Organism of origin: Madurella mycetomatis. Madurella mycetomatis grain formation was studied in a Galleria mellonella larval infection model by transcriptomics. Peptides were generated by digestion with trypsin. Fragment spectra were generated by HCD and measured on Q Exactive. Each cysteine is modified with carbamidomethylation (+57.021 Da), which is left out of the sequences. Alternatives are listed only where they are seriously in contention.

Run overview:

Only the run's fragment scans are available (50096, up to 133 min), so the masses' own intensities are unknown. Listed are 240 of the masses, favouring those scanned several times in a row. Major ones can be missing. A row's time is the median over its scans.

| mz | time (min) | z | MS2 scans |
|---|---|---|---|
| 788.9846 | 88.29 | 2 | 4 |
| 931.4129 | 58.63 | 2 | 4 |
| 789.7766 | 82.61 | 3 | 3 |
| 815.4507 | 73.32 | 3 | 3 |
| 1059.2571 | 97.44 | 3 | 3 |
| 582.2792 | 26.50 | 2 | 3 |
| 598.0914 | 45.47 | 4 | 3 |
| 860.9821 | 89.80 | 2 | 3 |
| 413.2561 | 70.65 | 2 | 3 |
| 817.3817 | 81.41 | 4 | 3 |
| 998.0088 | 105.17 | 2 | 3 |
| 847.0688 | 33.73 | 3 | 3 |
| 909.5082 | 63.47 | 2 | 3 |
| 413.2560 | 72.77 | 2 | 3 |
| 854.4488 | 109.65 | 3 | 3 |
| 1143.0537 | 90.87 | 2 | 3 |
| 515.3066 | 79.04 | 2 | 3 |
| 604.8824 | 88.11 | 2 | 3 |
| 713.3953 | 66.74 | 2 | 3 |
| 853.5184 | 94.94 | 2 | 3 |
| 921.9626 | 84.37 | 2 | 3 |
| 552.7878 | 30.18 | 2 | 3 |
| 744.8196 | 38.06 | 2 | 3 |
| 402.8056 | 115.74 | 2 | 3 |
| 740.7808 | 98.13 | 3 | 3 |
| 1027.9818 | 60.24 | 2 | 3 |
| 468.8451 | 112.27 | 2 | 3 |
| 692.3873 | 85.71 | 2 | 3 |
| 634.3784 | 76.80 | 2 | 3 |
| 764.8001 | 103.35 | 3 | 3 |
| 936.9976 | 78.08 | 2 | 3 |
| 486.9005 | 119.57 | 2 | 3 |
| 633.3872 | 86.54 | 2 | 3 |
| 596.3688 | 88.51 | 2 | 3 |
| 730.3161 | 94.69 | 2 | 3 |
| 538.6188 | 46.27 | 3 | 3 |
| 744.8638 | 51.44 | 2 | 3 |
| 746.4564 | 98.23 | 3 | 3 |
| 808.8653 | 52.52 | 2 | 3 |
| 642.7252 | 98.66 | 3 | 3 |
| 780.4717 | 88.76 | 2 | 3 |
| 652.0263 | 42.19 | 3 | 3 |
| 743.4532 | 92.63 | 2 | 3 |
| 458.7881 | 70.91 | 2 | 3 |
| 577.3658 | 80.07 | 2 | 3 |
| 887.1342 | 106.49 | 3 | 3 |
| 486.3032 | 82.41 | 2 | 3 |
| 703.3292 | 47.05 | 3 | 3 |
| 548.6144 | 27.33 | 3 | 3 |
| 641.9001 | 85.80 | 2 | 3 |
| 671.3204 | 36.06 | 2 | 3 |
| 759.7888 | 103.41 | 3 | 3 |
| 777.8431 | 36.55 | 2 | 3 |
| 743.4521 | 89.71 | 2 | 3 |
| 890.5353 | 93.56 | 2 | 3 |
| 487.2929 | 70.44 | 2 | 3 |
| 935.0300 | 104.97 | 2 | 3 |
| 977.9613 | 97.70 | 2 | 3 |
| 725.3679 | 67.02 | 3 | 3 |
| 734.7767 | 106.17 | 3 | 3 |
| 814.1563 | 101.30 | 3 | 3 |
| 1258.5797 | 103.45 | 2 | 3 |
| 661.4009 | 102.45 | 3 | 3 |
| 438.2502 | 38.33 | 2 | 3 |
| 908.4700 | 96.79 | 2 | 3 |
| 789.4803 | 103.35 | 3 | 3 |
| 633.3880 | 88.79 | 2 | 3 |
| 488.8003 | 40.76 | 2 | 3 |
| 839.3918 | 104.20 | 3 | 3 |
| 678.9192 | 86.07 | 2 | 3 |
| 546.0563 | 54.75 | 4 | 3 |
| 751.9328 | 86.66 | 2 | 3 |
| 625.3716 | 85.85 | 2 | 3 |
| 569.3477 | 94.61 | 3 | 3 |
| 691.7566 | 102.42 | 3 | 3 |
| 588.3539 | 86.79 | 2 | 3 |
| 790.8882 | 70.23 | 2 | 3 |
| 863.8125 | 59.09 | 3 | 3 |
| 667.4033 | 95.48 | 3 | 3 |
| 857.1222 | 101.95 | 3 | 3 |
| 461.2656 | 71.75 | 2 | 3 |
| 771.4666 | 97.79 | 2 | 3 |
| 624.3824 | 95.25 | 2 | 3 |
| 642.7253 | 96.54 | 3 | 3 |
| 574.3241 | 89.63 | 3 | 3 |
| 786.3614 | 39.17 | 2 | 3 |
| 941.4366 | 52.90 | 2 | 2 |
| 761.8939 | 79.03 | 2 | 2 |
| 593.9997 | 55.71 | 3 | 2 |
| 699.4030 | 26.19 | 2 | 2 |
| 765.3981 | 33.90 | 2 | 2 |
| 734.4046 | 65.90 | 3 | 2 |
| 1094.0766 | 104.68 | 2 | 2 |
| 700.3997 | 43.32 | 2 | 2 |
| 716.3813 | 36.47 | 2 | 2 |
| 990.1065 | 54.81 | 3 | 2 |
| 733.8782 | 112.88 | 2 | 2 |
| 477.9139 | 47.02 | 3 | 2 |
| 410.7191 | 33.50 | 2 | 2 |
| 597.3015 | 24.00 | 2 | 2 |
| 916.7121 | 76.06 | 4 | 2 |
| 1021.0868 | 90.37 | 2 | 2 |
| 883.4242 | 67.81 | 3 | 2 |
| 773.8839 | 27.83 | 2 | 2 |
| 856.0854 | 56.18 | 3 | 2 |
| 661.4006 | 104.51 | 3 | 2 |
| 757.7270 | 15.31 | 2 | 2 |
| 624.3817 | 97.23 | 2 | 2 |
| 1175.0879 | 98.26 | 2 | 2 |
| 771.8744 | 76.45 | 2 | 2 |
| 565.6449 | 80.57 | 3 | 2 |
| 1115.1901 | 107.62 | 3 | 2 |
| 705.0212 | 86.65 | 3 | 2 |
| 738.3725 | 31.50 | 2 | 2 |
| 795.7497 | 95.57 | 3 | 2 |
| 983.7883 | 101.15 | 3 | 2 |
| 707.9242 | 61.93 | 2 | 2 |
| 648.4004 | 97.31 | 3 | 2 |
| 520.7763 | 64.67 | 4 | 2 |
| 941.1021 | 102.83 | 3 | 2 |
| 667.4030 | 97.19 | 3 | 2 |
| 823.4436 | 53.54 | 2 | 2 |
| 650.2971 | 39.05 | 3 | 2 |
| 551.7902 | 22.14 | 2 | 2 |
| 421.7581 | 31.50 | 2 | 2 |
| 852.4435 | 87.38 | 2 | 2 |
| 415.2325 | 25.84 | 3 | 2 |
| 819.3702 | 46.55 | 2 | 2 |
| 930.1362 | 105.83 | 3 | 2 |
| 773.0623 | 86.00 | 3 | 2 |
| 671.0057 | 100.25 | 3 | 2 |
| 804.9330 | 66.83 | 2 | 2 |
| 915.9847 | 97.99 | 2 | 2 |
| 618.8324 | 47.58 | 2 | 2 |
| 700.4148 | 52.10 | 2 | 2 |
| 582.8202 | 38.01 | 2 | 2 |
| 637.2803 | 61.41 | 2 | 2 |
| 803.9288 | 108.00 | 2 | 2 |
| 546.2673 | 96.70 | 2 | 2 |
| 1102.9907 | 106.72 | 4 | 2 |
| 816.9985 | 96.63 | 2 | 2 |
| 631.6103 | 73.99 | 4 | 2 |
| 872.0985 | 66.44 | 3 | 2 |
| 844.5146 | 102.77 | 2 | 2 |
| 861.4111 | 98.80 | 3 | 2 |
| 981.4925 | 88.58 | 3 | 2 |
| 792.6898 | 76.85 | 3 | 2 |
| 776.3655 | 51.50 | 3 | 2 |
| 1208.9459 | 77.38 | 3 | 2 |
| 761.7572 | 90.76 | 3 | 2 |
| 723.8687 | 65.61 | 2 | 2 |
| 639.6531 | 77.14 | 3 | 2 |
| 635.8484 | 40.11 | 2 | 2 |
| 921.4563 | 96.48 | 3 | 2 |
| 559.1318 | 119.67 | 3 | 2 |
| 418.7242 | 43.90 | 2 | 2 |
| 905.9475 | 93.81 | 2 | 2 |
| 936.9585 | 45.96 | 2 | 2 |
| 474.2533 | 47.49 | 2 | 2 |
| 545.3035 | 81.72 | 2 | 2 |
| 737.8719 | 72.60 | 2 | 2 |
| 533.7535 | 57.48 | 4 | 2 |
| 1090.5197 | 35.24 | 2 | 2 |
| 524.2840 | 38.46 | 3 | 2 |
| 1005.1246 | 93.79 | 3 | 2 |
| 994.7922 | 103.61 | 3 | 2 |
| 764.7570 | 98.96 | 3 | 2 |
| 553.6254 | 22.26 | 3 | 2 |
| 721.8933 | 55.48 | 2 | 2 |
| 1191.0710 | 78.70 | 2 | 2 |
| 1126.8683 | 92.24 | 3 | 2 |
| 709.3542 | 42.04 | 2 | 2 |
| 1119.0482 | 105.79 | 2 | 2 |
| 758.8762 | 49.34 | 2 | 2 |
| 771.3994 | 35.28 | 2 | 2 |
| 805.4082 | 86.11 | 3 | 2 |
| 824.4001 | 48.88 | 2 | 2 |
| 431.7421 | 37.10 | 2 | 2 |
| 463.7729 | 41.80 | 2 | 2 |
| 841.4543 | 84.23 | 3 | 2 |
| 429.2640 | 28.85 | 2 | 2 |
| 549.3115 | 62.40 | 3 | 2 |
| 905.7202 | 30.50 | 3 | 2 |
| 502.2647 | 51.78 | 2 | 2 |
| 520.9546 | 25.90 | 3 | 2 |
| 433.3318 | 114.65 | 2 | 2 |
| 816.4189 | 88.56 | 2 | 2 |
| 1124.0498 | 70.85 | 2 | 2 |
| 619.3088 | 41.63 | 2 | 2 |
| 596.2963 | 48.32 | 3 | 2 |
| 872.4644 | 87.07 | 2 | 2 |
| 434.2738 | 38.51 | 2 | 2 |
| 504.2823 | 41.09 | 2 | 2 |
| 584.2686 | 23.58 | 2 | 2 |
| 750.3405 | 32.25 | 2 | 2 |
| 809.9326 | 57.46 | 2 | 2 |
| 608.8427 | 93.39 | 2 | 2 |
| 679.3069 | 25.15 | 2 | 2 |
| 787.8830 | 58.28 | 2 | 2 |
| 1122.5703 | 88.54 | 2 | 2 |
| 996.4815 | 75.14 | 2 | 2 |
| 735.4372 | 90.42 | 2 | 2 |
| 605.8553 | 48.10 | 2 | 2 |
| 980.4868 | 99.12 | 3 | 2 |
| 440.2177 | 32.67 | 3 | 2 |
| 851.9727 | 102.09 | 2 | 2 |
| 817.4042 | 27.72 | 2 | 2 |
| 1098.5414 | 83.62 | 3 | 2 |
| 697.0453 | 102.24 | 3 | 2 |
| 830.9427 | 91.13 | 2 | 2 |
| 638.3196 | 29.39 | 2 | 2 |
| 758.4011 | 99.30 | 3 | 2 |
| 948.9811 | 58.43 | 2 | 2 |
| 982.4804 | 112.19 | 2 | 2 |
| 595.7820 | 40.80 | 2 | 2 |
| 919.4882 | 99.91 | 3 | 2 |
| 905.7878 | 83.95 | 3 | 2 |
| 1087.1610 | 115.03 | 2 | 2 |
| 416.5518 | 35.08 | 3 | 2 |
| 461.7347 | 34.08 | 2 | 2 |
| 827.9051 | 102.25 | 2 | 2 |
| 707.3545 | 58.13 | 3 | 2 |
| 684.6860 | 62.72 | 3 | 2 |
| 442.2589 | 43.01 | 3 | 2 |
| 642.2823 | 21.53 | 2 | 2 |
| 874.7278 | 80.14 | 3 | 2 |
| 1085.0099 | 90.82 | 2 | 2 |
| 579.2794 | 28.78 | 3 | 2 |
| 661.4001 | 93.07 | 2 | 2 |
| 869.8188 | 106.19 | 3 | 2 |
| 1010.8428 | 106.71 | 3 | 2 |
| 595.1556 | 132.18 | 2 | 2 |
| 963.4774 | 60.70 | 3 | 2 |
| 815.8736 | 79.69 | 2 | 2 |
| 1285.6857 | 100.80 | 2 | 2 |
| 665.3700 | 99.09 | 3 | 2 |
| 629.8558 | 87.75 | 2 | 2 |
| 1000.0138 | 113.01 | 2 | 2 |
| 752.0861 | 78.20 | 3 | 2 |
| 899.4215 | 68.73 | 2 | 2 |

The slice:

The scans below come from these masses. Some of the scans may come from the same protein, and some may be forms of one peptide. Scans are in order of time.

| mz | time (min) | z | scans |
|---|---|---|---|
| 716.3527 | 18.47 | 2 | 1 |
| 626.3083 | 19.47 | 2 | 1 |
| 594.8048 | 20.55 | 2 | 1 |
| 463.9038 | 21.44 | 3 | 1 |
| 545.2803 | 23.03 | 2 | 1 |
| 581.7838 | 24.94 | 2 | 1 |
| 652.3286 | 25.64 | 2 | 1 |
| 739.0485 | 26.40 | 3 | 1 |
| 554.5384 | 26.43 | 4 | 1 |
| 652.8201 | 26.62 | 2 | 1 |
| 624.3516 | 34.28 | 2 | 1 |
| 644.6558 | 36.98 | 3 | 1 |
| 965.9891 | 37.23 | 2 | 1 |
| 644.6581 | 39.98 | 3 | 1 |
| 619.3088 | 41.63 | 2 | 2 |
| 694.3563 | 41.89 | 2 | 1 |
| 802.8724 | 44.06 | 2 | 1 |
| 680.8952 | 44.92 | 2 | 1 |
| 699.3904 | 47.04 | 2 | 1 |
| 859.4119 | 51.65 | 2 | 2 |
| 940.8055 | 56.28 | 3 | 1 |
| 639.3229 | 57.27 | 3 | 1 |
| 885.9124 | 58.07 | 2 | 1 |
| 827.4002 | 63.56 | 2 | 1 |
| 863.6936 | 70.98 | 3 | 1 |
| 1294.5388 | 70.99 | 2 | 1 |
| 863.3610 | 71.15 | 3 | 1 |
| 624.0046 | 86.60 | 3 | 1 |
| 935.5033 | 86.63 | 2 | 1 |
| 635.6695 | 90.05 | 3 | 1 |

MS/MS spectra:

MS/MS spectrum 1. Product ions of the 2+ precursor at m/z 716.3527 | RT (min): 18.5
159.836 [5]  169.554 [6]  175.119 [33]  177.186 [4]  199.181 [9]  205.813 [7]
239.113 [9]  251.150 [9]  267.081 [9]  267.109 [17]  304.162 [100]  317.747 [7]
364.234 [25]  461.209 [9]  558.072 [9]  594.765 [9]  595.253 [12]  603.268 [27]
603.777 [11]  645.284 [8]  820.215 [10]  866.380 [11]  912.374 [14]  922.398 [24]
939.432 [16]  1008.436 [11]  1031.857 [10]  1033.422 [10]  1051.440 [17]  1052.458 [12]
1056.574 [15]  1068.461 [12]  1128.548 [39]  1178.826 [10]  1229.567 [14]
Annotation:
- y1, 175.119
- a2, 199.181
- internal HE-CO, 239.113
- internal IH, 251.150
- internal HE, 267.109
- y2, 304.162
- b3, 364.234
- y8-H2O++, 461.209
- y10++, 603.268
- y8-NH3, 922.398
- y8, 939.432
- y9-NH3, 1051.440
- y9, 1068.461
- b10, 1128.548
Candidate: LIHEGGYSRDER - 0.90
From: Guanine nucleotide-binding protein alpha-1 subunit (MMYC01_208240, A0A175VTY7)

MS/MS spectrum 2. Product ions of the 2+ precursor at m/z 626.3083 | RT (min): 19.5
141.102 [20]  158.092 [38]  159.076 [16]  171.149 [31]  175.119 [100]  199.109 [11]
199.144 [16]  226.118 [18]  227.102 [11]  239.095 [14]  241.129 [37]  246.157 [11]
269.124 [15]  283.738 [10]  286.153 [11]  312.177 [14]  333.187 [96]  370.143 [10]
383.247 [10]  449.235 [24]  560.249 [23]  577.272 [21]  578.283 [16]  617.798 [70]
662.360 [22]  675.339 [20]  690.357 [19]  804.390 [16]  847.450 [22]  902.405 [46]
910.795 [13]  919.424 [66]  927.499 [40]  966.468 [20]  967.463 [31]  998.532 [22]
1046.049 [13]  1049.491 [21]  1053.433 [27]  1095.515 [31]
Annotation:
- y1-NH3, 158.092
- internal SA, 159.076
- y1, 175.119
- y2, 246.157
- b2-NH3, 269.124
- b2, 286.153
- y3, 333.187
- b4-NH3, 560.249
- b4, 577.272
- p-NH3++, 617.798
- a5, 662.360
- y6, 675.339
- b5, 690.357
- b6, 804.390
- b7-NH3, 902.405
- b7, 919.424
- y8, 966.468
- y9, 1095.515
Candidate: REYQLNDSAR - 0.99
From: Guanine nucleotide-binding protein alpha-1 subunit (MMYC01_208240, A0A175VTY7)

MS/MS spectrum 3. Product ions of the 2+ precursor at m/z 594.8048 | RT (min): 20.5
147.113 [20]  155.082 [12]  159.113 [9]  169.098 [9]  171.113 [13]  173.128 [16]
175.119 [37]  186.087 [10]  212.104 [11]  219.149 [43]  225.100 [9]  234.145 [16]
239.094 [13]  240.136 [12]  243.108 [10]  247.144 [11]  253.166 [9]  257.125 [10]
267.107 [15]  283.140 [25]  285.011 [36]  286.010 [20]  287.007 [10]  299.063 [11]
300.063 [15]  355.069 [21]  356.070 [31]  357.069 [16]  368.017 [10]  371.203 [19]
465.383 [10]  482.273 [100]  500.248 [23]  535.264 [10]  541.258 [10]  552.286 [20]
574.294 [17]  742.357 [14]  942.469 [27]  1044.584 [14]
Annotation:
- y1, 147.113
- a2, 219.149
- y2, 234.145
- b2, 247.144
- y4, 500.248
- y6, 742.357
- y8, 942.469
Candidate: FVSLNQHESK - 0.98
From: Guanine nucleotide-binding protein alpha-1 subunit (MMYC01_208240, A0A175VTY7)

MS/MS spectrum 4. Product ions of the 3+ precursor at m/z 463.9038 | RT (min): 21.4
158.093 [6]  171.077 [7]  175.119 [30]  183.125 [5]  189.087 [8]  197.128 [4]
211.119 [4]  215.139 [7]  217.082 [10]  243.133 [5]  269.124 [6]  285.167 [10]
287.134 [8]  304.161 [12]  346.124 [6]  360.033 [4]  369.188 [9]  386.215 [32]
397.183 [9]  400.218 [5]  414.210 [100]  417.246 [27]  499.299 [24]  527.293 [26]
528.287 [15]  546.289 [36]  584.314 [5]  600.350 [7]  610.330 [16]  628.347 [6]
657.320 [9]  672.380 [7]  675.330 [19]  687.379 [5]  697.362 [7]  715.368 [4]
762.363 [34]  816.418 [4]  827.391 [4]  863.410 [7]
Annotation:
- y1-NH3, 158.093
- internal TS-H2O, 171.077
- y1, 175.119
- internal TS, 189.087
- internal LT-H2O, 197.128
- b2-NH3, 211.119
- internal LT, 215.139
- internal SE, 217.082
- internal EL, 243.133
- b3, 285.167
- y2-NH3, 287.134
- y2, 304.161
- internal SEE, 346.124
- a4, 386.215
- b4-NH3, 397.183
- y3-NH3, 400.218
- b4, 414.210
- y3, 417.246
- a5, 499.299
- b5, 527.293
- y4, 546.289
- a6, 600.350
- b6-H2O, 610.330
- b6, 628.347
- y5-H2O, 657.320
- y5, 675.330
- a7, 687.379
- b7-H2O, 697.362
- b7, 715.368
- y6, 762.363
- b8-NH3, 827.391
- y7, 863.410
Candidate: RAGELTSEELER - 0.99
From: 40S ribosomal protein S18 (MMYC01_207477, A0A175VYB3)

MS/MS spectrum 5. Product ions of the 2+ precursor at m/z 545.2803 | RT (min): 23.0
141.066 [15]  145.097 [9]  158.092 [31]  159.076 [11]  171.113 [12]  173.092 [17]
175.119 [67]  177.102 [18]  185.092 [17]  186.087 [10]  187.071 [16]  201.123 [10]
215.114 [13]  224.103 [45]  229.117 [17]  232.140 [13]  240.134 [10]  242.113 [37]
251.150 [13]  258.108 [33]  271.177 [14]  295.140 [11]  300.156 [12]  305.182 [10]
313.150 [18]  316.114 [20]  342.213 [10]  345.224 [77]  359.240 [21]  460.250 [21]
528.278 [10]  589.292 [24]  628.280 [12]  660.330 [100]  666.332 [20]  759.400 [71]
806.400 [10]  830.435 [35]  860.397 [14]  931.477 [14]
Annotation:
- y1-NH3, 158.092
- a2, 173.092
- y1, 175.119
- internal AED, 316.114
- y3, 345.224
- y4, 460.250
- y5, 589.292
- y6, 660.330
Candidate: AETKAEDVAR - 0.80; alternatively something else - 0.20
From: UspA domain-containing protein (MMYC01_207784, A0A175VSN2), if the peptide is right

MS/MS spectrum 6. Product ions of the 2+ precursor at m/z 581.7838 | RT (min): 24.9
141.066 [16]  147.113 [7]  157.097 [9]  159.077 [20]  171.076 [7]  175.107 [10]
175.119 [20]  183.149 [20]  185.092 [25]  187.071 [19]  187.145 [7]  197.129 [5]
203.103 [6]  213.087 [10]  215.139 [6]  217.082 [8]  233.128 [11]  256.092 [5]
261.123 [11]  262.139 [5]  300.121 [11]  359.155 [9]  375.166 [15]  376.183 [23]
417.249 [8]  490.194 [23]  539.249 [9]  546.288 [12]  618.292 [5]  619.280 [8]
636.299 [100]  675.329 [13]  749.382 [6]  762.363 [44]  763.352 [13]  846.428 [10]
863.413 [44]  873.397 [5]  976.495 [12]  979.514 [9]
Compared with scan 4, this peptide measures about 227.14 Da lighter. Shared peaks include that scan's y1, y3, y4, y5, y6 and y7. Shifted by that mass: that scan's b4 to 187.071 (b2 here).
Annotation:
- a2, 159.077
- y1, 175.119
- b2, 187.071
- y3, 417.249
- y4, 546.288
- y5, 675.329
- y6, 762.363
- y7, 863.413
- y8, 976.495
Candidate: GELTSEELER - 0.99
From: 40S ribosomal protein S18 (MMYC01_207477, A0A175VYB3)

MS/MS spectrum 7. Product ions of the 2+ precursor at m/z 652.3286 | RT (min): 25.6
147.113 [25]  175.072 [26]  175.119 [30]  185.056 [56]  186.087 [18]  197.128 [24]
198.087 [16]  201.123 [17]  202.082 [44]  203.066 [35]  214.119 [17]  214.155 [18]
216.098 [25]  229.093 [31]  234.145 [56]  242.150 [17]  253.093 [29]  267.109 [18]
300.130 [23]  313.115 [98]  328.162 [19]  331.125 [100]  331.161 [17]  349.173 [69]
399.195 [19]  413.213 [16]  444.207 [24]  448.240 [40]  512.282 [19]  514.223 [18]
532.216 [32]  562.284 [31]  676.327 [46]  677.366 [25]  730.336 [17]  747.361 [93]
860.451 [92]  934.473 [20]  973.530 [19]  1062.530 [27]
Annotation:
- y1, 147.113
- a2, 175.072
- b2-H2O, 185.056
- internal AN, 186.087
- internal SQ-H2O, 198.087
- b2, 203.066
- internal NV, 214.119
- internal QI-CO, 214.155
- internal SQ, 216.098
- internal NN, 229.093
- y2, 234.145
- internal QI, 242.150
- internal ANN, 300.130
- b3-H2O, 313.115
- internal NNV, 328.162
- b3, 331.125
- y3-H2O, 331.161
- y3, 349.173
- internal LANN, 413.213
- b4, 444.207
- y4, 448.240
- y5, 562.284
- y6, 676.327
- y7-NH3, 730.336
- y7, 747.361
- y8, 860.451
- y9, 973.530
Candidate: DSQILANNVDSK - 0.99
From: 40S ribosomal protein S18 (MMYC01_207477, A0A175VYB3)

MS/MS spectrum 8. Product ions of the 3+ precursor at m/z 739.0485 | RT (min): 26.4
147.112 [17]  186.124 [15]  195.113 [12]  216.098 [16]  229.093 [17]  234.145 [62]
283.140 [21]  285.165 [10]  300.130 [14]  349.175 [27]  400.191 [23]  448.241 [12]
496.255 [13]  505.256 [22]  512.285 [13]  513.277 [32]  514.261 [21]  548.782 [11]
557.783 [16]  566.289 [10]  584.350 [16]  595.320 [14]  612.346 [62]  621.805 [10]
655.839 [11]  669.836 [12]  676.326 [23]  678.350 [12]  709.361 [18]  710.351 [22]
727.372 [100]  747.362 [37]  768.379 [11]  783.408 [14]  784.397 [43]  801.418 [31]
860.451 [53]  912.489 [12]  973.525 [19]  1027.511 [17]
Compared with scan 7, this peptide measures about 911.48 Da heavier. Recurring here: that scan's y1, y2, y3, y4, y6, y7, y8 and y9.
Annotation:
- y1, 147.112
- internal GK, 186.124
- internal SQ, 216.098
- internal NN, 229.093
- y2, 234.145
- b2, 285.165
- internal ANN, 300.130
- y3, 349.175
- b3, 400.191
- y4, 448.241
- b4-NH3, 496.255
- b9-H2O++, 505.256
- b4, 513.277
- b9++, 514.261
- b10++, 557.783
- a5, 584.350
- b5-NH3, 595.320
- b5, 612.346
- b11++, 621.805
- b12-NH3++, 669.836
- y6, 676.326
- b12++, 678.350
- b6-H2O, 709.361
- b6-NH3, 710.351
- b6, 727.372
- y7, 747.362
- b7, 784.397
- y8, 860.451
- b8, 912.489
- y9, 973.525
- b9, 1027.511
Candidate: QRDIVDGKDSQILANNVDSK - 0.99
From: 40S ribosomal protein S18 (MMYC01_207477, A0A175VYB3)

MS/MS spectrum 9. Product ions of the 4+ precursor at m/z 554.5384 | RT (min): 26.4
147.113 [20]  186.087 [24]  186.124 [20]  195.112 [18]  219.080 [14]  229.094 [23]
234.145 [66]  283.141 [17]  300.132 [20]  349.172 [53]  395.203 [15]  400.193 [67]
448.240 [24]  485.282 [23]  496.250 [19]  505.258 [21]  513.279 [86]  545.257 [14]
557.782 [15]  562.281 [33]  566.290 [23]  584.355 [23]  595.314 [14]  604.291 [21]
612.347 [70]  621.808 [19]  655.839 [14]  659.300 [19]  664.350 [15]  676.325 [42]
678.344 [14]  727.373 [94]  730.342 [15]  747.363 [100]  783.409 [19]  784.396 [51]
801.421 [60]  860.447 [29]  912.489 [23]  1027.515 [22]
The same neutral mass as scan 8, at another charge and at about the same time. Shared peaks include that scan's b12++, y1, y2, y3, y4, y6, y7 and y8.
Annotation:
- y1, 147.113
- internal AN, 186.087
- internal GK, 186.124
- internal NN, 229.094
- y2, 234.145
- internal ANN, 300.132
- y3, 349.172
- b3, 400.193
- y4, 448.240
- a4, 485.282
- b4-NH3, 496.250
- b9-H2O++, 505.258
- b4, 513.279
- y5-NH3, 545.257
- b10++, 557.782
- y5, 562.281
- a5, 584.355
- b5-NH3, 595.314
- b5, 612.347
- b11++, 621.808
- y6-NH3, 659.300
- y6, 676.325
- b12++, 678.344
- b6, 727.373
- y7-NH3, 730.342
- y7, 747.363
- b7, 784.396
- y8, 860.447
- b8, 912.489
- b9, 1027.515
Candidate: QRDIVDGKDSQILANNVDSK - 0.98
From: 40S ribosomal protein S18 (MMYC01_207477, A0A175VYB3)

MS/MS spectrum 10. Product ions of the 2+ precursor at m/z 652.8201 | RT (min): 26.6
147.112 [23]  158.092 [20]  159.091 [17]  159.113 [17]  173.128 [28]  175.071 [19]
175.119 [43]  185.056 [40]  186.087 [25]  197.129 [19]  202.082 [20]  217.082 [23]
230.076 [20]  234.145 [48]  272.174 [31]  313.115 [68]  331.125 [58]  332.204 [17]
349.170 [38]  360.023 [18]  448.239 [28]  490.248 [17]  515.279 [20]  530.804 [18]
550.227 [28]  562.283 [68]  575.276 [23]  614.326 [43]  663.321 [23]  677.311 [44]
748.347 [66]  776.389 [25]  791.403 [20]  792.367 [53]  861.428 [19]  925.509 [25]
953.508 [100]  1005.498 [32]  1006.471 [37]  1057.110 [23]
Against scan 7, the neutral mass is about 0.98 Da heavier. The peaks in common include that scan's b3, y1, y2, y3, y4 and y5. Shifted by that mass: that scan's y6 to 677.311, y7 to 748.347, y8 to 861.428.
Annotation:
- y1, 147.112
- a2, 175.071
- b2-H2O, 185.056
- y2, 234.145
- b3-H2O, 313.115
- b3, 331.125
- y3, 349.170
- y4, 448.239
- y5, 562.283
- y6, 677.311
- y7, 748.347
- y8, 861.428
Candidate: DSQILAN(deam)NVDSK - 0.90; alternatively DSQILANN(deam)VDSK - 0.05
The site of the modification is ambiguous.
From: 40S ribosomal protein S18 (MMYC01_207477, A0A175VYB3)

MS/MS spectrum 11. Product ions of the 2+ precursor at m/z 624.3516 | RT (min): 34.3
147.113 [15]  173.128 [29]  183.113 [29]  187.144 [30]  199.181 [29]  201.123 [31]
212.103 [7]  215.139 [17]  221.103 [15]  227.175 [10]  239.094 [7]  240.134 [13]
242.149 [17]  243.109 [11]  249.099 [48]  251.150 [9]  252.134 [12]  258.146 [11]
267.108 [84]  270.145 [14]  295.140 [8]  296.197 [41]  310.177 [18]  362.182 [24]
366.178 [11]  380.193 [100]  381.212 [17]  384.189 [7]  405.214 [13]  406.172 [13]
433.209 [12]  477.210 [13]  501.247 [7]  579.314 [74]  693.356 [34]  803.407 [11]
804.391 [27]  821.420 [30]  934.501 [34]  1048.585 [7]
Annotation:
- y1, 147.113
- a2, 173.128
- b2-H2O, 183.113
- internal TI-CO, 187.144
- internal II-CO, 199.181
- b2, 201.123
- internal NP, 212.103
- internal TI, 215.139
- internal II, 227.175
- internal IQ, 242.149
- internal QN, 243.109
- internal PTA-H2O, 252.134
- internal PTA, 270.145
- b3-H2O, 296.197
- y2, 310.177
- y3, 381.212
- internal NPTA, 384.189
- internal PTAY, 433.209
- y5, 579.314
- y6, 693.356
- y7-H2O, 803.407
- y7-NH3, 804.391
- y7, 821.420
- y8, 934.501
Candidate: VTIIQNPTAYK - 0.99
From: 40S ribosomal protein S18 (MMYC01_207477, A0A175VYB3)

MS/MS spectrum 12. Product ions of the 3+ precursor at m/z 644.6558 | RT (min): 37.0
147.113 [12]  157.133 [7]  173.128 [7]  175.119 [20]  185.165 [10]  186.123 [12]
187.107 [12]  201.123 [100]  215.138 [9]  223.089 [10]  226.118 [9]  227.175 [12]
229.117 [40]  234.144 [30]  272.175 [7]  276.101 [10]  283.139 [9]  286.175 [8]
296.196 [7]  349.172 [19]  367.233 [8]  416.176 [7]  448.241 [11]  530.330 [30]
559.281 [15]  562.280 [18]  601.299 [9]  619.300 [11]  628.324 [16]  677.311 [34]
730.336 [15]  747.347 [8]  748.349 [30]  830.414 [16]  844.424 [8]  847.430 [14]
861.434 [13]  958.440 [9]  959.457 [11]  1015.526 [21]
Against scan 10, the neutral mass is about 627.32 Da heavier. The peaks in common include that scan's y1, y2, y3, y4, y5, y6, y7 and y8. Shifted by that mass: that scan's b3 to 958.440 (b9 here).
Annotation:
- y1, 147.113
- internal GK, 186.123
- a2, 201.123
- internal IL, 227.175
- b2, 229.117
- y2, 234.144
- y3, 349.172
- internal DGKD, 416.176
- y4, 448.241
- y5, 562.280
- b6, 628.324
- y6, 677.311
- y7-H2O, 730.336
- y7, 748.349
- y8, 861.434
- b9, 958.440
Candidate: DIVDGKDSQILAN(deam)NVDSK - 0.90; alternatively DIVDGKDSQILANN(deam)VDSK - 0.05
The site of the modification is ambiguous.
From: 40S ribosomal protein S18 (MMYC01_207477, A0A175VYB3)

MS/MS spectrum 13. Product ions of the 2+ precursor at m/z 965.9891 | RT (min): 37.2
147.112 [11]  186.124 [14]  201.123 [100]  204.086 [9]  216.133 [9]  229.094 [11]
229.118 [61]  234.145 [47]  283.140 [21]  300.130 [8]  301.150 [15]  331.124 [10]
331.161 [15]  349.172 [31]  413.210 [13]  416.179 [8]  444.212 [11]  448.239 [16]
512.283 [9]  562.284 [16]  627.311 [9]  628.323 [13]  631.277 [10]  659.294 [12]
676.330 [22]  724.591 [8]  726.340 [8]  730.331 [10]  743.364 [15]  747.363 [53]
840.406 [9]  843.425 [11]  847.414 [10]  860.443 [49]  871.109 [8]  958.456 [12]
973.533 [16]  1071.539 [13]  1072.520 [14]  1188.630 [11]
Relative to scan 12, the neutral mass is about 0.98 Da lighter. The peaks in common include that scan's b2, b6, b9, y1, y2, y3, y4 and y5. Shifted by that mass: that scan's y6 to 676.330, y7 to 747.363, y8 to 860.443.
Annotation:
- y1, 147.112
- internal GK, 186.124
- a2, 201.123
- y2-H2O, 216.133
- internal NN, 229.094
- b2, 229.118
- y2, 234.145
- internal ANN, 300.130
- internal DGK, 301.150
- internal DSQ, 331.124
- y3-H2O, 331.161
- y3, 349.172
- internal DGKD, 416.179
- internal DSQI, 444.212
- y4, 448.239
- y5, 562.284
- b6, 628.323
- y6-NH3, 659.294
- y6, 676.330
- b7-NH3, 726.340
- y7-NH3, 730.331
- b7, 743.364
- y7, 747.363
- b16-H2O++, 840.406
- y8-NH3, 843.425
- y8, 860.443
- b9, 958.456
- y9, 973.533
- b10, 1071.539
- y11, 1188.630
Candidate: DIVDGKDSQILANNVDSK - 0.99
From: 40S ribosomal protein S18 (MMYC01_207477, A0A175VYB3)

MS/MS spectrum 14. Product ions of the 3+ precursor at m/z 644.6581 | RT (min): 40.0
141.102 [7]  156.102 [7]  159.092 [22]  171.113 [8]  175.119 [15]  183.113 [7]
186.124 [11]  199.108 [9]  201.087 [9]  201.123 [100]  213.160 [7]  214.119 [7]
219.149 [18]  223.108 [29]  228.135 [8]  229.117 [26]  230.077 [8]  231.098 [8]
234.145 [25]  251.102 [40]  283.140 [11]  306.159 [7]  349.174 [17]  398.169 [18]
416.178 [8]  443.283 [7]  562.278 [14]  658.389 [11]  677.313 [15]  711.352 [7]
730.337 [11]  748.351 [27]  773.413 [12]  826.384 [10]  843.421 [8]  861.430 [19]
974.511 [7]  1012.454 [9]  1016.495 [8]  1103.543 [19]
Same precursor as scan 12, but 3 min later. Recurring here: scan 12's b2, y2, y3, y5, y6, y7 and y8.
Annotation:
- internal GK, 186.124
- a2, 201.123
- internal IV, 213.160
- internal NV, 214.119
- b2, 229.117
- internal N(deam)N, 230.077
- y2, 234.145
- b6-NH3++, 306.159
- y3, 349.174
- internal DGKD, 416.178
- y5, 562.278
- y6, 677.313
- y7-H2O, 730.337
- y7, 748.351
- y8-H2O, 843.421
- y8, 861.430
- y9, 974.511
Candidate: DIVDGKDSQILAN(deam)NVDSK - 0.85; alternatively DIVDGKDSQILANN(deam)VDSK - 0.05
The site of the modification is ambiguous.
From: 40S ribosomal protein S18 (MMYC01_207477, A0A175VYB3)

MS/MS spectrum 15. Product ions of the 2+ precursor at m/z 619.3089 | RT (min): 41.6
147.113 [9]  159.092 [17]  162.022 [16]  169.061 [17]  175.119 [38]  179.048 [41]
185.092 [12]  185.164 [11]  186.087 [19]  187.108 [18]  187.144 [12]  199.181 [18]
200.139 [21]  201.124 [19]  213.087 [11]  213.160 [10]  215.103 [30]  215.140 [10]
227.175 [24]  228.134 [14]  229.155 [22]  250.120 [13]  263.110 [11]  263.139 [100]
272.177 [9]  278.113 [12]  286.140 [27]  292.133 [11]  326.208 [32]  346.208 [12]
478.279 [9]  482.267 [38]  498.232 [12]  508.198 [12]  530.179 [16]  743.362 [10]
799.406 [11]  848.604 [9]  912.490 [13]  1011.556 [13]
Annotation: -
Candidate: no confident match

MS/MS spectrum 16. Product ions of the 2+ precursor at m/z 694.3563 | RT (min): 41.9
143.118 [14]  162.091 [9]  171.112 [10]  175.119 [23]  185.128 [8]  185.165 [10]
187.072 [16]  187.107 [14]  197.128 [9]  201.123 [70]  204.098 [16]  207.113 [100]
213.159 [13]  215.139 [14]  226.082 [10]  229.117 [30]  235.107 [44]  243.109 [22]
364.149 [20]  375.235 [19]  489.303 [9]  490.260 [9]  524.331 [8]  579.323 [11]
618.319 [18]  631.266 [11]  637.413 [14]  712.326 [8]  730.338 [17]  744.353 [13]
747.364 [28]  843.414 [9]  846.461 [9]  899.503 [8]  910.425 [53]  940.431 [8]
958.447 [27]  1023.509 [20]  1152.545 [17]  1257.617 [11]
Against scan 13, the neutral mass is about 543.27 Da lighter. Recurring here: that scan's b2 and b9. Shifted by that mass: that scan's y7 to 204.098 (y2 here).
Annotation:
- y2-NH3, 187.072
- a2, 201.123
- y2, 204.098
- b2, 229.117
- b9-H2O, 940.431
- b9, 958.447
Candidate: DIVDGKDSQILAN - 0.60; alternatively something else - 0.40
From: 40S ribosomal protein S18 (MMYC01_207477, A0A175VYB3), if the peptide is right

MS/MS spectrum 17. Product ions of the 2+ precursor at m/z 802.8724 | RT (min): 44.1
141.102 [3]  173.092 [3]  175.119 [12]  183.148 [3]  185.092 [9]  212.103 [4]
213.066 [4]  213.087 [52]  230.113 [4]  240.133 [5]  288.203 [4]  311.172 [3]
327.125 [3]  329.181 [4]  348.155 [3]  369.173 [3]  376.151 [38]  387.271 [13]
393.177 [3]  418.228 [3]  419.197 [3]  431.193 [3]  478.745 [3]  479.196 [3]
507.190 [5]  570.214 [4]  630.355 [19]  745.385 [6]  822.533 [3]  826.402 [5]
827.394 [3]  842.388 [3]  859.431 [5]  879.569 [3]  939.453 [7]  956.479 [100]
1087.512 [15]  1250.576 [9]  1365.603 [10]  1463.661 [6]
Annotation:
- y1, 175.119
- internal PD-CO, 185.092
- internal PN, 212.103
- internal PD, 213.087
- b3, 240.133
- y2, 288.203
- internal PDY, 376.151
- y3, 387.271
- y8++, 478.745
- internal PDYM, 507.190
- internal PNDQD, 570.214
- y5, 630.355
- y6, 745.385
- y7-NH3, 842.388
- y7, 859.431
- y8-NH3, 939.453
- y8, 956.479
- y9, 1087.512
- y10, 1250.576
- y11, 1365.603
Candidate: AAPDYMPNDQDVLR - 0.99
From: Guanine nucleotide-binding protein alpha-1 subunit (MMYC01_208240, A0A175VTY7)

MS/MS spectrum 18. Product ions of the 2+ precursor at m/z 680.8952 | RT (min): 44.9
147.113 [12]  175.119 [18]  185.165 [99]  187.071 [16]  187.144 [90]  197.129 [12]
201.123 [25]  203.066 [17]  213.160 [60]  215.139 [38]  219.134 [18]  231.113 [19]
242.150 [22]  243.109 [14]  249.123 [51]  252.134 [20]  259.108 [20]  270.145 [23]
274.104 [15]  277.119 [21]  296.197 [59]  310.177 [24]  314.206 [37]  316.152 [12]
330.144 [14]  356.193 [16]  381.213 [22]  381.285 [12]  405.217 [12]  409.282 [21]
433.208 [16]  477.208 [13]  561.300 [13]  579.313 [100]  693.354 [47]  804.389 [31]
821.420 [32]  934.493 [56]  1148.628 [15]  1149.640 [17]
Relative to scan 11, this peptide measures about 113.09 Da heavier. Recurring here: scan 11's y1, y2, y3, y5, y6, y7 and y8. Shifted by that mass: that scan's b2 to 314.206 (b3 here).
Annotation:
- y1, 147.113
- a2, 185.165
- internal TI-CO, 187.144
- internal TI-H2O, 197.129
- internal VT, 201.123
- b2, 213.160
- internal TI, 215.139
- internal IQ, 242.150
- internal QN, 243.109
- internal PTA-H2O, 252.134
- internal PTA, 270.145
- b3-H2O, 296.197
- y2, 310.177
- b3, 314.206
- internal IQN, 356.193
- y3, 381.213
- b4-H2O, 409.282
- internal PTAY, 433.208
- y5-H2O, 561.300
- y5, 579.313
- y6, 693.354
- y7-NH3, 804.389
- y7, 821.420
- y8, 934.493
- y10, 1148.628
- y10 isotope, 1149.640
Candidate: LVTIIQNPTAYK - 0.99
From: 40S ribosomal protein S18 (MMYC01_207477, A0A175VYB3)

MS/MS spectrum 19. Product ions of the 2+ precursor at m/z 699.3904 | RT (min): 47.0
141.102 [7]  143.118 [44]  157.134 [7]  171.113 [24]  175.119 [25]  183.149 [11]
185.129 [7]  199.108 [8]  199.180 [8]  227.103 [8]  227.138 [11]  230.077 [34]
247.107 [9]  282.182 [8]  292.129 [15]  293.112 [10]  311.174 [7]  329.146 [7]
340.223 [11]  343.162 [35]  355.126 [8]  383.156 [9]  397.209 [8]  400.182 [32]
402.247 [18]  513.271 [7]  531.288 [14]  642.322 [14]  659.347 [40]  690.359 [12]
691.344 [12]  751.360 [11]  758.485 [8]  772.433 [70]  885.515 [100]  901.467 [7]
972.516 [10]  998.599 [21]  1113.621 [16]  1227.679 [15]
Annotation:
- a2, 143.118
- b2, 171.113
- y1, 175.119
- internal ND, 230.077
- internal VND, 329.146
- internal NDI, 343.162
- b4-NH3, 383.156
- b4, 400.182
- y3, 402.247
- b5, 513.271
- y4, 531.288
- y5-NH3, 642.322
- y5, 659.347
- y6, 772.433
- y7, 885.515
- y8, 998.599
- y9, 1113.621
- y10, 1227.679
Candidate: AVNDIIIQENLR - 0.99
From: Guanine nucleotide-binding protein alpha-1 subunit (MMYC01_208240, A0A175VTY7)

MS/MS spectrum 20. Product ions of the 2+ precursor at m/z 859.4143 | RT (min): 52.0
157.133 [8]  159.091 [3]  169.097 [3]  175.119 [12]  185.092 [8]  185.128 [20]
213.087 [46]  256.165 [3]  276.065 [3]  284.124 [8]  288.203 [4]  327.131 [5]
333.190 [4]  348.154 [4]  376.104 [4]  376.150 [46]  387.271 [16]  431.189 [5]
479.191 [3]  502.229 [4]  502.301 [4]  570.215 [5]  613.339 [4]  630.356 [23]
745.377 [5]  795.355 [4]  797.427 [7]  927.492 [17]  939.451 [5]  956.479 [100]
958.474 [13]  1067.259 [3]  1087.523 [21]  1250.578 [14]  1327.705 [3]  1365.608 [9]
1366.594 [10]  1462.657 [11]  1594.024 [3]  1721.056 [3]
Compared with scan 17, this peptide measures about 113.08 Da heavier. The peaks in common include scan 17's y2, y3, y5, y6, y8, y9, y10 and y11.
Annotation:
- a2, 157.133
- internal AP, 169.097
- y1, 175.119
- internal PD-CO, 185.092
- b2, 185.128
- internal PD, 213.087
- b3, 256.165
- internal APD, 284.124
- y2, 288.203
- internal PND, 327.131
- internal PDY, 376.150
- y3, 387.271
- y4, 502.301
- internal PNDQD, 570.215
- y5, 630.356
- y6, 745.377
- y8-NH3, 939.451
- y8, 956.479
- y9, 1087.523
- y10, 1250.578
- y11, 1365.608
- y12, 1462.657
Candidate: IAAPDYMPNDQDVLR - 0.99
From: Guanine nucleotide-binding protein alpha-1 subunit (MMYC01_208240, A0A175VTY7)

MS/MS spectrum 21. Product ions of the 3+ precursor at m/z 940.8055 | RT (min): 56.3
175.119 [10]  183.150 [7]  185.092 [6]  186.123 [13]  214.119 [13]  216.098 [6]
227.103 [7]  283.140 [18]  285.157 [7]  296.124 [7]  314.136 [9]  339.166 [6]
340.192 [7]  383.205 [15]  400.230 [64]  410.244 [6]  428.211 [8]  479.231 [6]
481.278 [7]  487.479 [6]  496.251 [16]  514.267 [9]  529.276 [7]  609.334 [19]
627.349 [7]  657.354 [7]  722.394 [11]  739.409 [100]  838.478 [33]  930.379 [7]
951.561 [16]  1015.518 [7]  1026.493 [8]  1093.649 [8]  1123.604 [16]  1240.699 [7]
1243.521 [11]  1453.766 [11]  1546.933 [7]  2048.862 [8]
Annotation:
- y1, 175.119
- internal PS, 185.092
- a2, 186.123
- b2, 214.119
- internal SQ, 216.098
- internal EP, 227.103
- b3, 285.157
- internal PSE-H2O, 296.124
- internal PSE, 314.136
- y4-NH3, 383.205
- y4, 400.230
- internal PSATA, 428.211
- b5-H2O, 496.251
- b5, 514.267
- y5, 529.276
- b6-H2O, 609.334
- b6, 627.349
- y7, 739.409
- y8, 838.478
- y9, 951.561
- y11, 1123.604
Candidate: NVAQTIPSEPSATASQDGDIVPLEPGAR - 0.90
From: Growth regulation protein (MMYC01_208348, A0A175VTY0)

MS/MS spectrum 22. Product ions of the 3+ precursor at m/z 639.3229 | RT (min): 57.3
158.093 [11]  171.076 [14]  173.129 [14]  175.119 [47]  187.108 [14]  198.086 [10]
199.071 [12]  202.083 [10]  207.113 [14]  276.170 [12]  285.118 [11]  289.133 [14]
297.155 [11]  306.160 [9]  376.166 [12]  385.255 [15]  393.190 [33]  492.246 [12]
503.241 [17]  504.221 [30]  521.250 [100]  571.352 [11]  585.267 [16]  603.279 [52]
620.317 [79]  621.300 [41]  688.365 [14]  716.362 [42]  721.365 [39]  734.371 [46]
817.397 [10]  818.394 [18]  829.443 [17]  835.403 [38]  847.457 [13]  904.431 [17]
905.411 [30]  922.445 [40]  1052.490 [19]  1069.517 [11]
Annotation:
- y1-NH3, 158.093
- y1, 175.119
- b2-H2O, 199.071
- internal SN, 202.083
- internal FK, 276.170
- y2-NH3, 289.133
- y2, 306.160
- y3-NH3, 376.166
- y3, 393.190
- b4, 492.246
- y4-H2O, 503.241
- y4-NH3, 504.221
- y4, 521.250
- b5-H2O, 603.279
- y5, 620.317
- b6-H2O, 716.362
- y6, 721.365
- b6, 734.371
- y7-H2O, 817.397
- y7-NH3, 818.394
- b7-H2O, 829.443
- y7, 835.403
- b7, 847.457
- y8-H2O, 904.431
- y8-NH3, 905.411
- y8, 922.445
- y9-NH3, 1052.490
- y9, 1069.517
Candidate: ESFKEIIFSNTVQSMR - 0.99
From: Guanine nucleotide-binding protein alpha-1 subunit (MMYC01_208240, A0A175VTY7)

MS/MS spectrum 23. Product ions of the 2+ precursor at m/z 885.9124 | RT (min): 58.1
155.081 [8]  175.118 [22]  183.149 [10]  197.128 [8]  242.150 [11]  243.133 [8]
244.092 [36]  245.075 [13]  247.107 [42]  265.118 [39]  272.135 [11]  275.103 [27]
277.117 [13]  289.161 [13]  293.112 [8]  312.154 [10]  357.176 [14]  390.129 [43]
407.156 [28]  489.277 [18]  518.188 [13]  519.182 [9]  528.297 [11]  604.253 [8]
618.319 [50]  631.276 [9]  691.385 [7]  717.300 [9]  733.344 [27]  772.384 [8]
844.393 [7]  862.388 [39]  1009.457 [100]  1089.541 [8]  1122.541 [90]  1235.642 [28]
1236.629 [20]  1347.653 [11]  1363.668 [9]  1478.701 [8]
Annotation:
- y1, 175.118
- internal QL, 242.150
- internal DQ, 244.092
- internal ED, 245.075
- a2, 265.118
- y2-NH3, 272.135
- b2-H2O, 275.103
- internal FE, 277.117
- y2, 289.161
- b2, 293.112
- internal DQL, 357.176
- b3-H2O, 390.129
- internal YDQ, 407.156
- y4, 489.277
- b4-H2O, 518.188
- y5, 618.319
- b5-H2O, 631.276
- y6, 733.344
- y7, 862.388
- y8, 1009.457
- y9, 1122.541
- y12, 1478.701
Candidate: EYDQLLFEDETVNR - 0.99
From: Guanine nucleotide-binding protein alpha-1 subunit (MMYC01_208240, A0A175VTY7)

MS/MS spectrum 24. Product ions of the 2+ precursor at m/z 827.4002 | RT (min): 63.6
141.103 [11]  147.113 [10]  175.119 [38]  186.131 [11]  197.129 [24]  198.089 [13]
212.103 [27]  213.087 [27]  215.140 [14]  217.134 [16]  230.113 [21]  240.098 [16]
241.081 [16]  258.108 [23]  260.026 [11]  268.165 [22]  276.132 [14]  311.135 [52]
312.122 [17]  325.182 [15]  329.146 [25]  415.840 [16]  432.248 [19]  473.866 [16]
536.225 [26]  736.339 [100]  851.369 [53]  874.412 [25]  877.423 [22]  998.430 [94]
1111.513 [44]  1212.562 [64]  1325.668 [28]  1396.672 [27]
Annotation:
- y1, 175.119
- internal LT-H2O, 197.129
- internal LT, 215.140
- a2, 230.113
- b2-H2O, 240.098
- b2-NH3, 241.081
- b2, 258.108
- b3-H2O, 311.135
- b3-NH3, 312.122
- b3, 329.146
- y4, 536.225
- y6, 736.339
- y7, 851.369
- y8, 998.430
- y9, 1111.513
- y10, 1212.562
- y11, 1325.668
- y12, 1396.672
Candidate: QEALTLFDSICNSR - 0.99
From: Guanine nucleotide-binding protein alpha-1 subunit (MMYC01_208240, A0A175VTY7)

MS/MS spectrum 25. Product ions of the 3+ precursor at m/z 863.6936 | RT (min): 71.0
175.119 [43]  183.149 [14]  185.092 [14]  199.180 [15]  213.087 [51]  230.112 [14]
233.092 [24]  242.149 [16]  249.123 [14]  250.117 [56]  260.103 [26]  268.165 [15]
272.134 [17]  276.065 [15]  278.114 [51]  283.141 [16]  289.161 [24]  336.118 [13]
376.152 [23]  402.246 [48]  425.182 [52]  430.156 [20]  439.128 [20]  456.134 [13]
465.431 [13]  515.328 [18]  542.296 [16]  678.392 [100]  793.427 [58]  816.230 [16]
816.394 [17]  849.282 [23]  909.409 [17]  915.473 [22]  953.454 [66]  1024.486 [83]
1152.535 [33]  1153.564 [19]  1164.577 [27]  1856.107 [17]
Annotation:
- y1, 175.119
- internal PD-CO, 185.092
- internal PD, 213.087
- a2, 250.117
- b2-H2O, 260.103
- y2-NH3, 272.134
- internal CD, 276.065
- b2, 278.114
- y2, 289.161
- internal DYG, 336.118
- internal PDY, 376.152
- y3, 402.246
- b3, 425.182
- internal CDY, 439.128
- y4, 515.328
- y5, 678.392
- y6, 793.427
- y7, 953.454
- y8, 1024.486
- y10, 1152.535
Candidate: NYFPDYEGGDDYGAACDYILNR with an M+1 precursor - 0.99
From: Guanine nucleotide-binding protein alpha-1 subunit (MMYC01_208240, A0A175VTY7)

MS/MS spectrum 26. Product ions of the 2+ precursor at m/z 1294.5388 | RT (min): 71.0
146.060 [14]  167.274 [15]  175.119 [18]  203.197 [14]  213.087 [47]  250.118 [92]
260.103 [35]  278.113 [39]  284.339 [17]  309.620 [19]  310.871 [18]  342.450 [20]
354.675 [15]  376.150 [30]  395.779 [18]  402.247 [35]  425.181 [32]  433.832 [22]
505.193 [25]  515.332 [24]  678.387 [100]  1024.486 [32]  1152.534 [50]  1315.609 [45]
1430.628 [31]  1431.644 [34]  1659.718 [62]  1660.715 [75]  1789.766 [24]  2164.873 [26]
Annotation:
- y1, 175.119
- internal PD, 213.087
- a2, 250.118
- b2-H2O, 260.103
- b2, 278.113
- internal PDY, 376.150
- y3, 402.247
- b3, 425.181
- internal PDYE, 505.193
- y4, 515.332
- y5, 678.387
- y8, 1024.486
- y10, 1152.534
- y11, 1315.609
- y12, 1430.628
- y12 isotope, 1431.644
- y15, 1659.718
- y15 isotope, 1660.715
Candidate: NYFPDYEGGDDYGAACDYILNR - 0.99
From: Guanine nucleotide-binding protein alpha-1 subunit (MMYC01_208240, A0A175VTY7)

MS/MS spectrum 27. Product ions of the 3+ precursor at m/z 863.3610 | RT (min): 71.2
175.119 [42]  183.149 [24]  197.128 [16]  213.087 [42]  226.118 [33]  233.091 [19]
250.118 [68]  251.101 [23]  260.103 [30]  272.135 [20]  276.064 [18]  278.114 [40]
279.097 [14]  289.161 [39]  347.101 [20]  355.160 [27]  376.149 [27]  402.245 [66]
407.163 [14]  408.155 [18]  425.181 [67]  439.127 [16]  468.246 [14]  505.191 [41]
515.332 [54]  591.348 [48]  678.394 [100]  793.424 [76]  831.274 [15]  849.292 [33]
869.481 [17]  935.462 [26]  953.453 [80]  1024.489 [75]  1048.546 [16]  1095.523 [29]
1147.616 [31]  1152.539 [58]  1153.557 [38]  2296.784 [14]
The same neutral mass as scan 26, at another charge and at about the same time. Shared peaks include that scan's b2, b3, y1, y3, y4, y5, y8 and y10.
Annotation:
- y1, 175.119
- internal PD, 213.087
- a2, 250.118
- internal DY-CO, 251.101
- b2-H2O, 260.103
- y2-NH3, 272.135
- internal CD, 276.064
- b2, 278.114
- internal DY, 279.097
- y2, 289.161
- internal ACD, 347.101
- internal PDY, 376.149
- y3, 402.245
- b3-NH3, 408.155
- b3, 425.181
- internal CDY, 439.127
- internal PDYE, 505.191
- y4, 515.332
- y5, 678.394
- y6, 793.424
- y7, 953.453
- y8, 1024.489
- y9, 1095.523
- y10, 1152.539
Candidate: NYFPDYEGGDDYGAACDYILNR - 0.99
From: Guanine nucleotide-binding protein alpha-1 subunit (MMYC01_208240, A0A175VTY7)

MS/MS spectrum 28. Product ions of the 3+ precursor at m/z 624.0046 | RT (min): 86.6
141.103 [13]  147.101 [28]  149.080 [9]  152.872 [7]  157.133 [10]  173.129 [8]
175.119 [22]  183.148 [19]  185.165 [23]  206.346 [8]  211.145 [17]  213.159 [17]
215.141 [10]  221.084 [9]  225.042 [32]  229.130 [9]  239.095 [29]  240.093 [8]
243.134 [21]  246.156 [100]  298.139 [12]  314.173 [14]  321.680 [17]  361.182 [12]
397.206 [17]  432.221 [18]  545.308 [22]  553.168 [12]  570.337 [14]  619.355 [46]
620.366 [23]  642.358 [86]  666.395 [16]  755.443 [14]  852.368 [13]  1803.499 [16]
Annotation:
- y1, 175.119
- internal LP-CO, 183.148
- a2, 185.165
- internal LP, 211.145
- b2, 213.159
- internal LE-CO, 215.141
- y2-NH3, 229.130
- internal LE, 243.134
- y2, 246.156
- internal LEA, 314.173
- y6++, 321.680
- y3, 361.182
- internal PLAD, 397.206
- y4, 432.221
- y5, 545.308
- y6, 642.358
- y7, 755.443
Candidate: VILEAMESLELPLADAR - 0.99
From: Guanine nucleotide-binding protein alpha-1 subunit (MMYC01_208240, A0A175VTY7)

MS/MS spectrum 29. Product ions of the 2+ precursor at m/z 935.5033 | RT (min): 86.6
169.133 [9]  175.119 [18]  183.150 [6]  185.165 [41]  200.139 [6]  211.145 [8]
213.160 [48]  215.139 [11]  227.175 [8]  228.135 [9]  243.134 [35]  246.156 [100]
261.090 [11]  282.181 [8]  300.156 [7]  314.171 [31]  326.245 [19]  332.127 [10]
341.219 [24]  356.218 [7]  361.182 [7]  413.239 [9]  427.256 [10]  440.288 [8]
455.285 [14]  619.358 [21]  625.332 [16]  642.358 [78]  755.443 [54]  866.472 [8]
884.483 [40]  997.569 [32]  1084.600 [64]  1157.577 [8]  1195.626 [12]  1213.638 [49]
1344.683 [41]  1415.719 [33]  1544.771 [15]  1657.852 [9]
The same neutral mass as scan 28, at another charge and at about the same time. Recurring here: that scan's b2, y1, y2, y3, y6 and y7.
Annotation:
- y1, 175.119
- internal LP-CO, 183.150
- a2, 185.165
- internal LP, 211.145
- b2, 213.160
- internal LE-CO, 215.139
- internal IL, 227.175
- internal LE, 243.134
- y2, 246.156
- internal ME, 261.090
- internal PLA, 282.181
- internal LAD, 300.156
- internal LEA, 314.171
- b3, 326.245
- internal EAM, 332.127
- internal ILE, 356.218
- y3, 361.182
- internal ILEA, 427.256
- b4, 455.285
- y6-NH3, 625.332
- y6, 642.358
- y7, 755.443
- y8-H2O, 866.472
- y8, 884.483
- y9, 997.569
- y10, 1084.600
- y11-H2O, 1195.626
- y11, 1213.638
- y12, 1344.683
- y13, 1415.719
- y14, 1544.771
- y15, 1657.852
Candidate: VILEAMESLELPLADAR - 0.99
From: Guanine nucleotide-binding protein alpha-1 subunit (MMYC01_208240, A0A175VTY7)

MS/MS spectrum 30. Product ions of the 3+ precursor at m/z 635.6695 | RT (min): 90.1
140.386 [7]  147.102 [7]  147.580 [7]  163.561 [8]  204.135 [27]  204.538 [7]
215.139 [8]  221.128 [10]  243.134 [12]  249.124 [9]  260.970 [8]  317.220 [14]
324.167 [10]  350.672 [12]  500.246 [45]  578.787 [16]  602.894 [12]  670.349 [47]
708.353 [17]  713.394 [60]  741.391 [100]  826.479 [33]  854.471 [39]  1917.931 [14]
Annotation:
- y2, 204.135
- internal LE-CO, 215.139
- internal TF-CO, 221.128
- internal LE, 243.134
- internal TF, 249.124
- y3, 317.220
- b4, 500.246
- b6, 670.349
- y6, 708.353
- a7, 713.394
- b7, 741.391
- a8, 826.479
- b8, 854.471
Candidate: RVEDIGAILETFEDLGK - 0.90
From: Mediator of RNA polymerase II transcription subunit 1 (MMYC01_200313, A0A175WHW8)

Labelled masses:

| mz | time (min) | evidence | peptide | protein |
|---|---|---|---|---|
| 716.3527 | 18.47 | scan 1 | LIHEGGYSRDER | Guanine nucleotide-binding protein alpha-1 subunit (A0A175VTY7) |
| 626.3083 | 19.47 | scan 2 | REYQLNDSAR | Guanine nucleotide-binding protein alpha-1 subunit (A0A175VTY7) |
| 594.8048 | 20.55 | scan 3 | FVSLNQHESK | Guanine nucleotide-binding protein alpha-1 subunit (A0A175VTY7) |
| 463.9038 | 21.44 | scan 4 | RAGELTSEELER | 40S ribosomal protein S18 (A0A175VYB3) |
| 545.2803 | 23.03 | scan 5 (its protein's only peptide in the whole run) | AETKAEDVAR (uncertain) | UspA domain-containing protein (A0A175VSN2), if the peptide is right (rests on one peptide) |
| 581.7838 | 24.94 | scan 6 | GELTSEELER | 40S ribosomal protein S18 (A0A175VYB3) |
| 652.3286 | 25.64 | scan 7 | DSQILANNVDSK | 40S ribosomal protein S18 (A0A175VYB3) |
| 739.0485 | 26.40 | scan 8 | QRDIVDGKDSQILANNVDSK | 40S ribosomal protein S18 (A0A175VYB3) |
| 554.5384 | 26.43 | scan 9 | QRDIVDGKDSQILANNVDSK | 40S ribosomal protein S18 (A0A175VYB3) |
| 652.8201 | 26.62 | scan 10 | DSQILAN(deam)NVDSK (site uncertain) | 40S ribosomal protein S18 (A0A175VYB3) |
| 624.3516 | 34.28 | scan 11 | VTIIQNPTAYK | 40S ribosomal protein S18 (A0A175VYB3) |
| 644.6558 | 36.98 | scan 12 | DIVDGKDSQILAN(deam)NVDSK (site uncertain) | 40S ribosomal protein S18 (A0A175VYB3) |
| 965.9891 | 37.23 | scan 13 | DIVDGKDSQILANNVDSK | 40S ribosomal protein S18 (A0A175VYB3) |
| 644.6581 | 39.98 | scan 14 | DIVDGKDSQILAN(deam)NVDSK (site uncertain) | 40S ribosomal protein S18 (A0A175VYB3) |
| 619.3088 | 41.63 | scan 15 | unassigned | - |
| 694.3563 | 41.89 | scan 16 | DIVDGKDSQILAN (uncertain) | 40S ribosomal protein S18 (A0A175VYB3), if the peptide is right |
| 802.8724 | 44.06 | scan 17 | AAPDYMPNDQDVLR | Guanine nucleotide-binding protein alpha-1 subunit (A0A175VTY7) |
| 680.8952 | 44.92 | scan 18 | LVTIIQNPTAYK | 40S ribosomal protein S18 (A0A175VYB3) |
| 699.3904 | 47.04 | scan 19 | AVNDIIIQENLR | Guanine nucleotide-binding protein alpha-1 subunit (A0A175VTY7) |
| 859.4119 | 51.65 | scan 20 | IAAPDYMPNDQDVLR | Guanine nucleotide-binding protein alpha-1 subunit (A0A175VTY7) |
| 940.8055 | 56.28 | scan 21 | NVAQTIPSEPSATASQDGDIVPLEPGAR | Growth regulation protein (A0A175VTY0) |
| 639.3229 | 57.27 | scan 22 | ESFKEIIFSNTVQSMR | Guanine nucleotide-binding protein alpha-1 subunit (A0A175VTY7) |
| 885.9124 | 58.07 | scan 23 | EYDQLLFEDETVNR | Guanine nucleotide-binding protein alpha-1 subunit (A0A175VTY7) |
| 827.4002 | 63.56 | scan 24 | QEALTLFDSICNSR | Guanine nucleotide-binding protein alpha-1 subunit (A0A175VTY7) |
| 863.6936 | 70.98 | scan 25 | NYFPDYEGGDDYGAACDYILNR with an M+1 precursor | Guanine nucleotide-binding protein alpha-1 subunit (A0A175VTY7) |
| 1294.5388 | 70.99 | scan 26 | NYFPDYEGGDDYGAACDYILNR | Guanine nucleotide-binding protein alpha-1 subunit (A0A175VTY7) |
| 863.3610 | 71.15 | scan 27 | NYFPDYEGGDDYGAACDYILNR | Guanine nucleotide-binding protein alpha-1 subunit (A0A175VTY7) |
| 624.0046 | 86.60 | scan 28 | VILEAMESLELPLADAR | Guanine nucleotide-binding protein alpha-1 subunit (A0A175VTY7) |
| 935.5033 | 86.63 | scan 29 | VILEAMESLELPLADAR | Guanine nucleotide-binding protein alpha-1 subunit (A0A175VTY7) |
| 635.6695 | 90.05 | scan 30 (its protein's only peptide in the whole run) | RVEDIGAILETFEDLGK | Mediator of RNA polymerase II transcription subunit 1 (A0A175WHW8) (rests on one peptide) |

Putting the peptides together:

- Scans 1, 2, 3, 17, 19, 20, 22, 23, 24, 25, 26, 27, 28 and 29: 11 peptides of Guanine nucleotide-binding protein alpha-1 subunit (MMYC01_208240, A0A175VTY7). These scans cover residues 55-99, 144-153, 162-176, 229-242, 244-257, 285-316 and 337-348 of its 353 residues.
- Scans 4, 6, 7, 8, 9, 10, 11, 12, 13, 14 and 18: 7 peptides of 40S ribosomal protein S18 (MMYC01_207477, A0A175VYB3). These scans cover residues 57-80 and 89-108 of its 156 residues. Scan 16 may belong here too.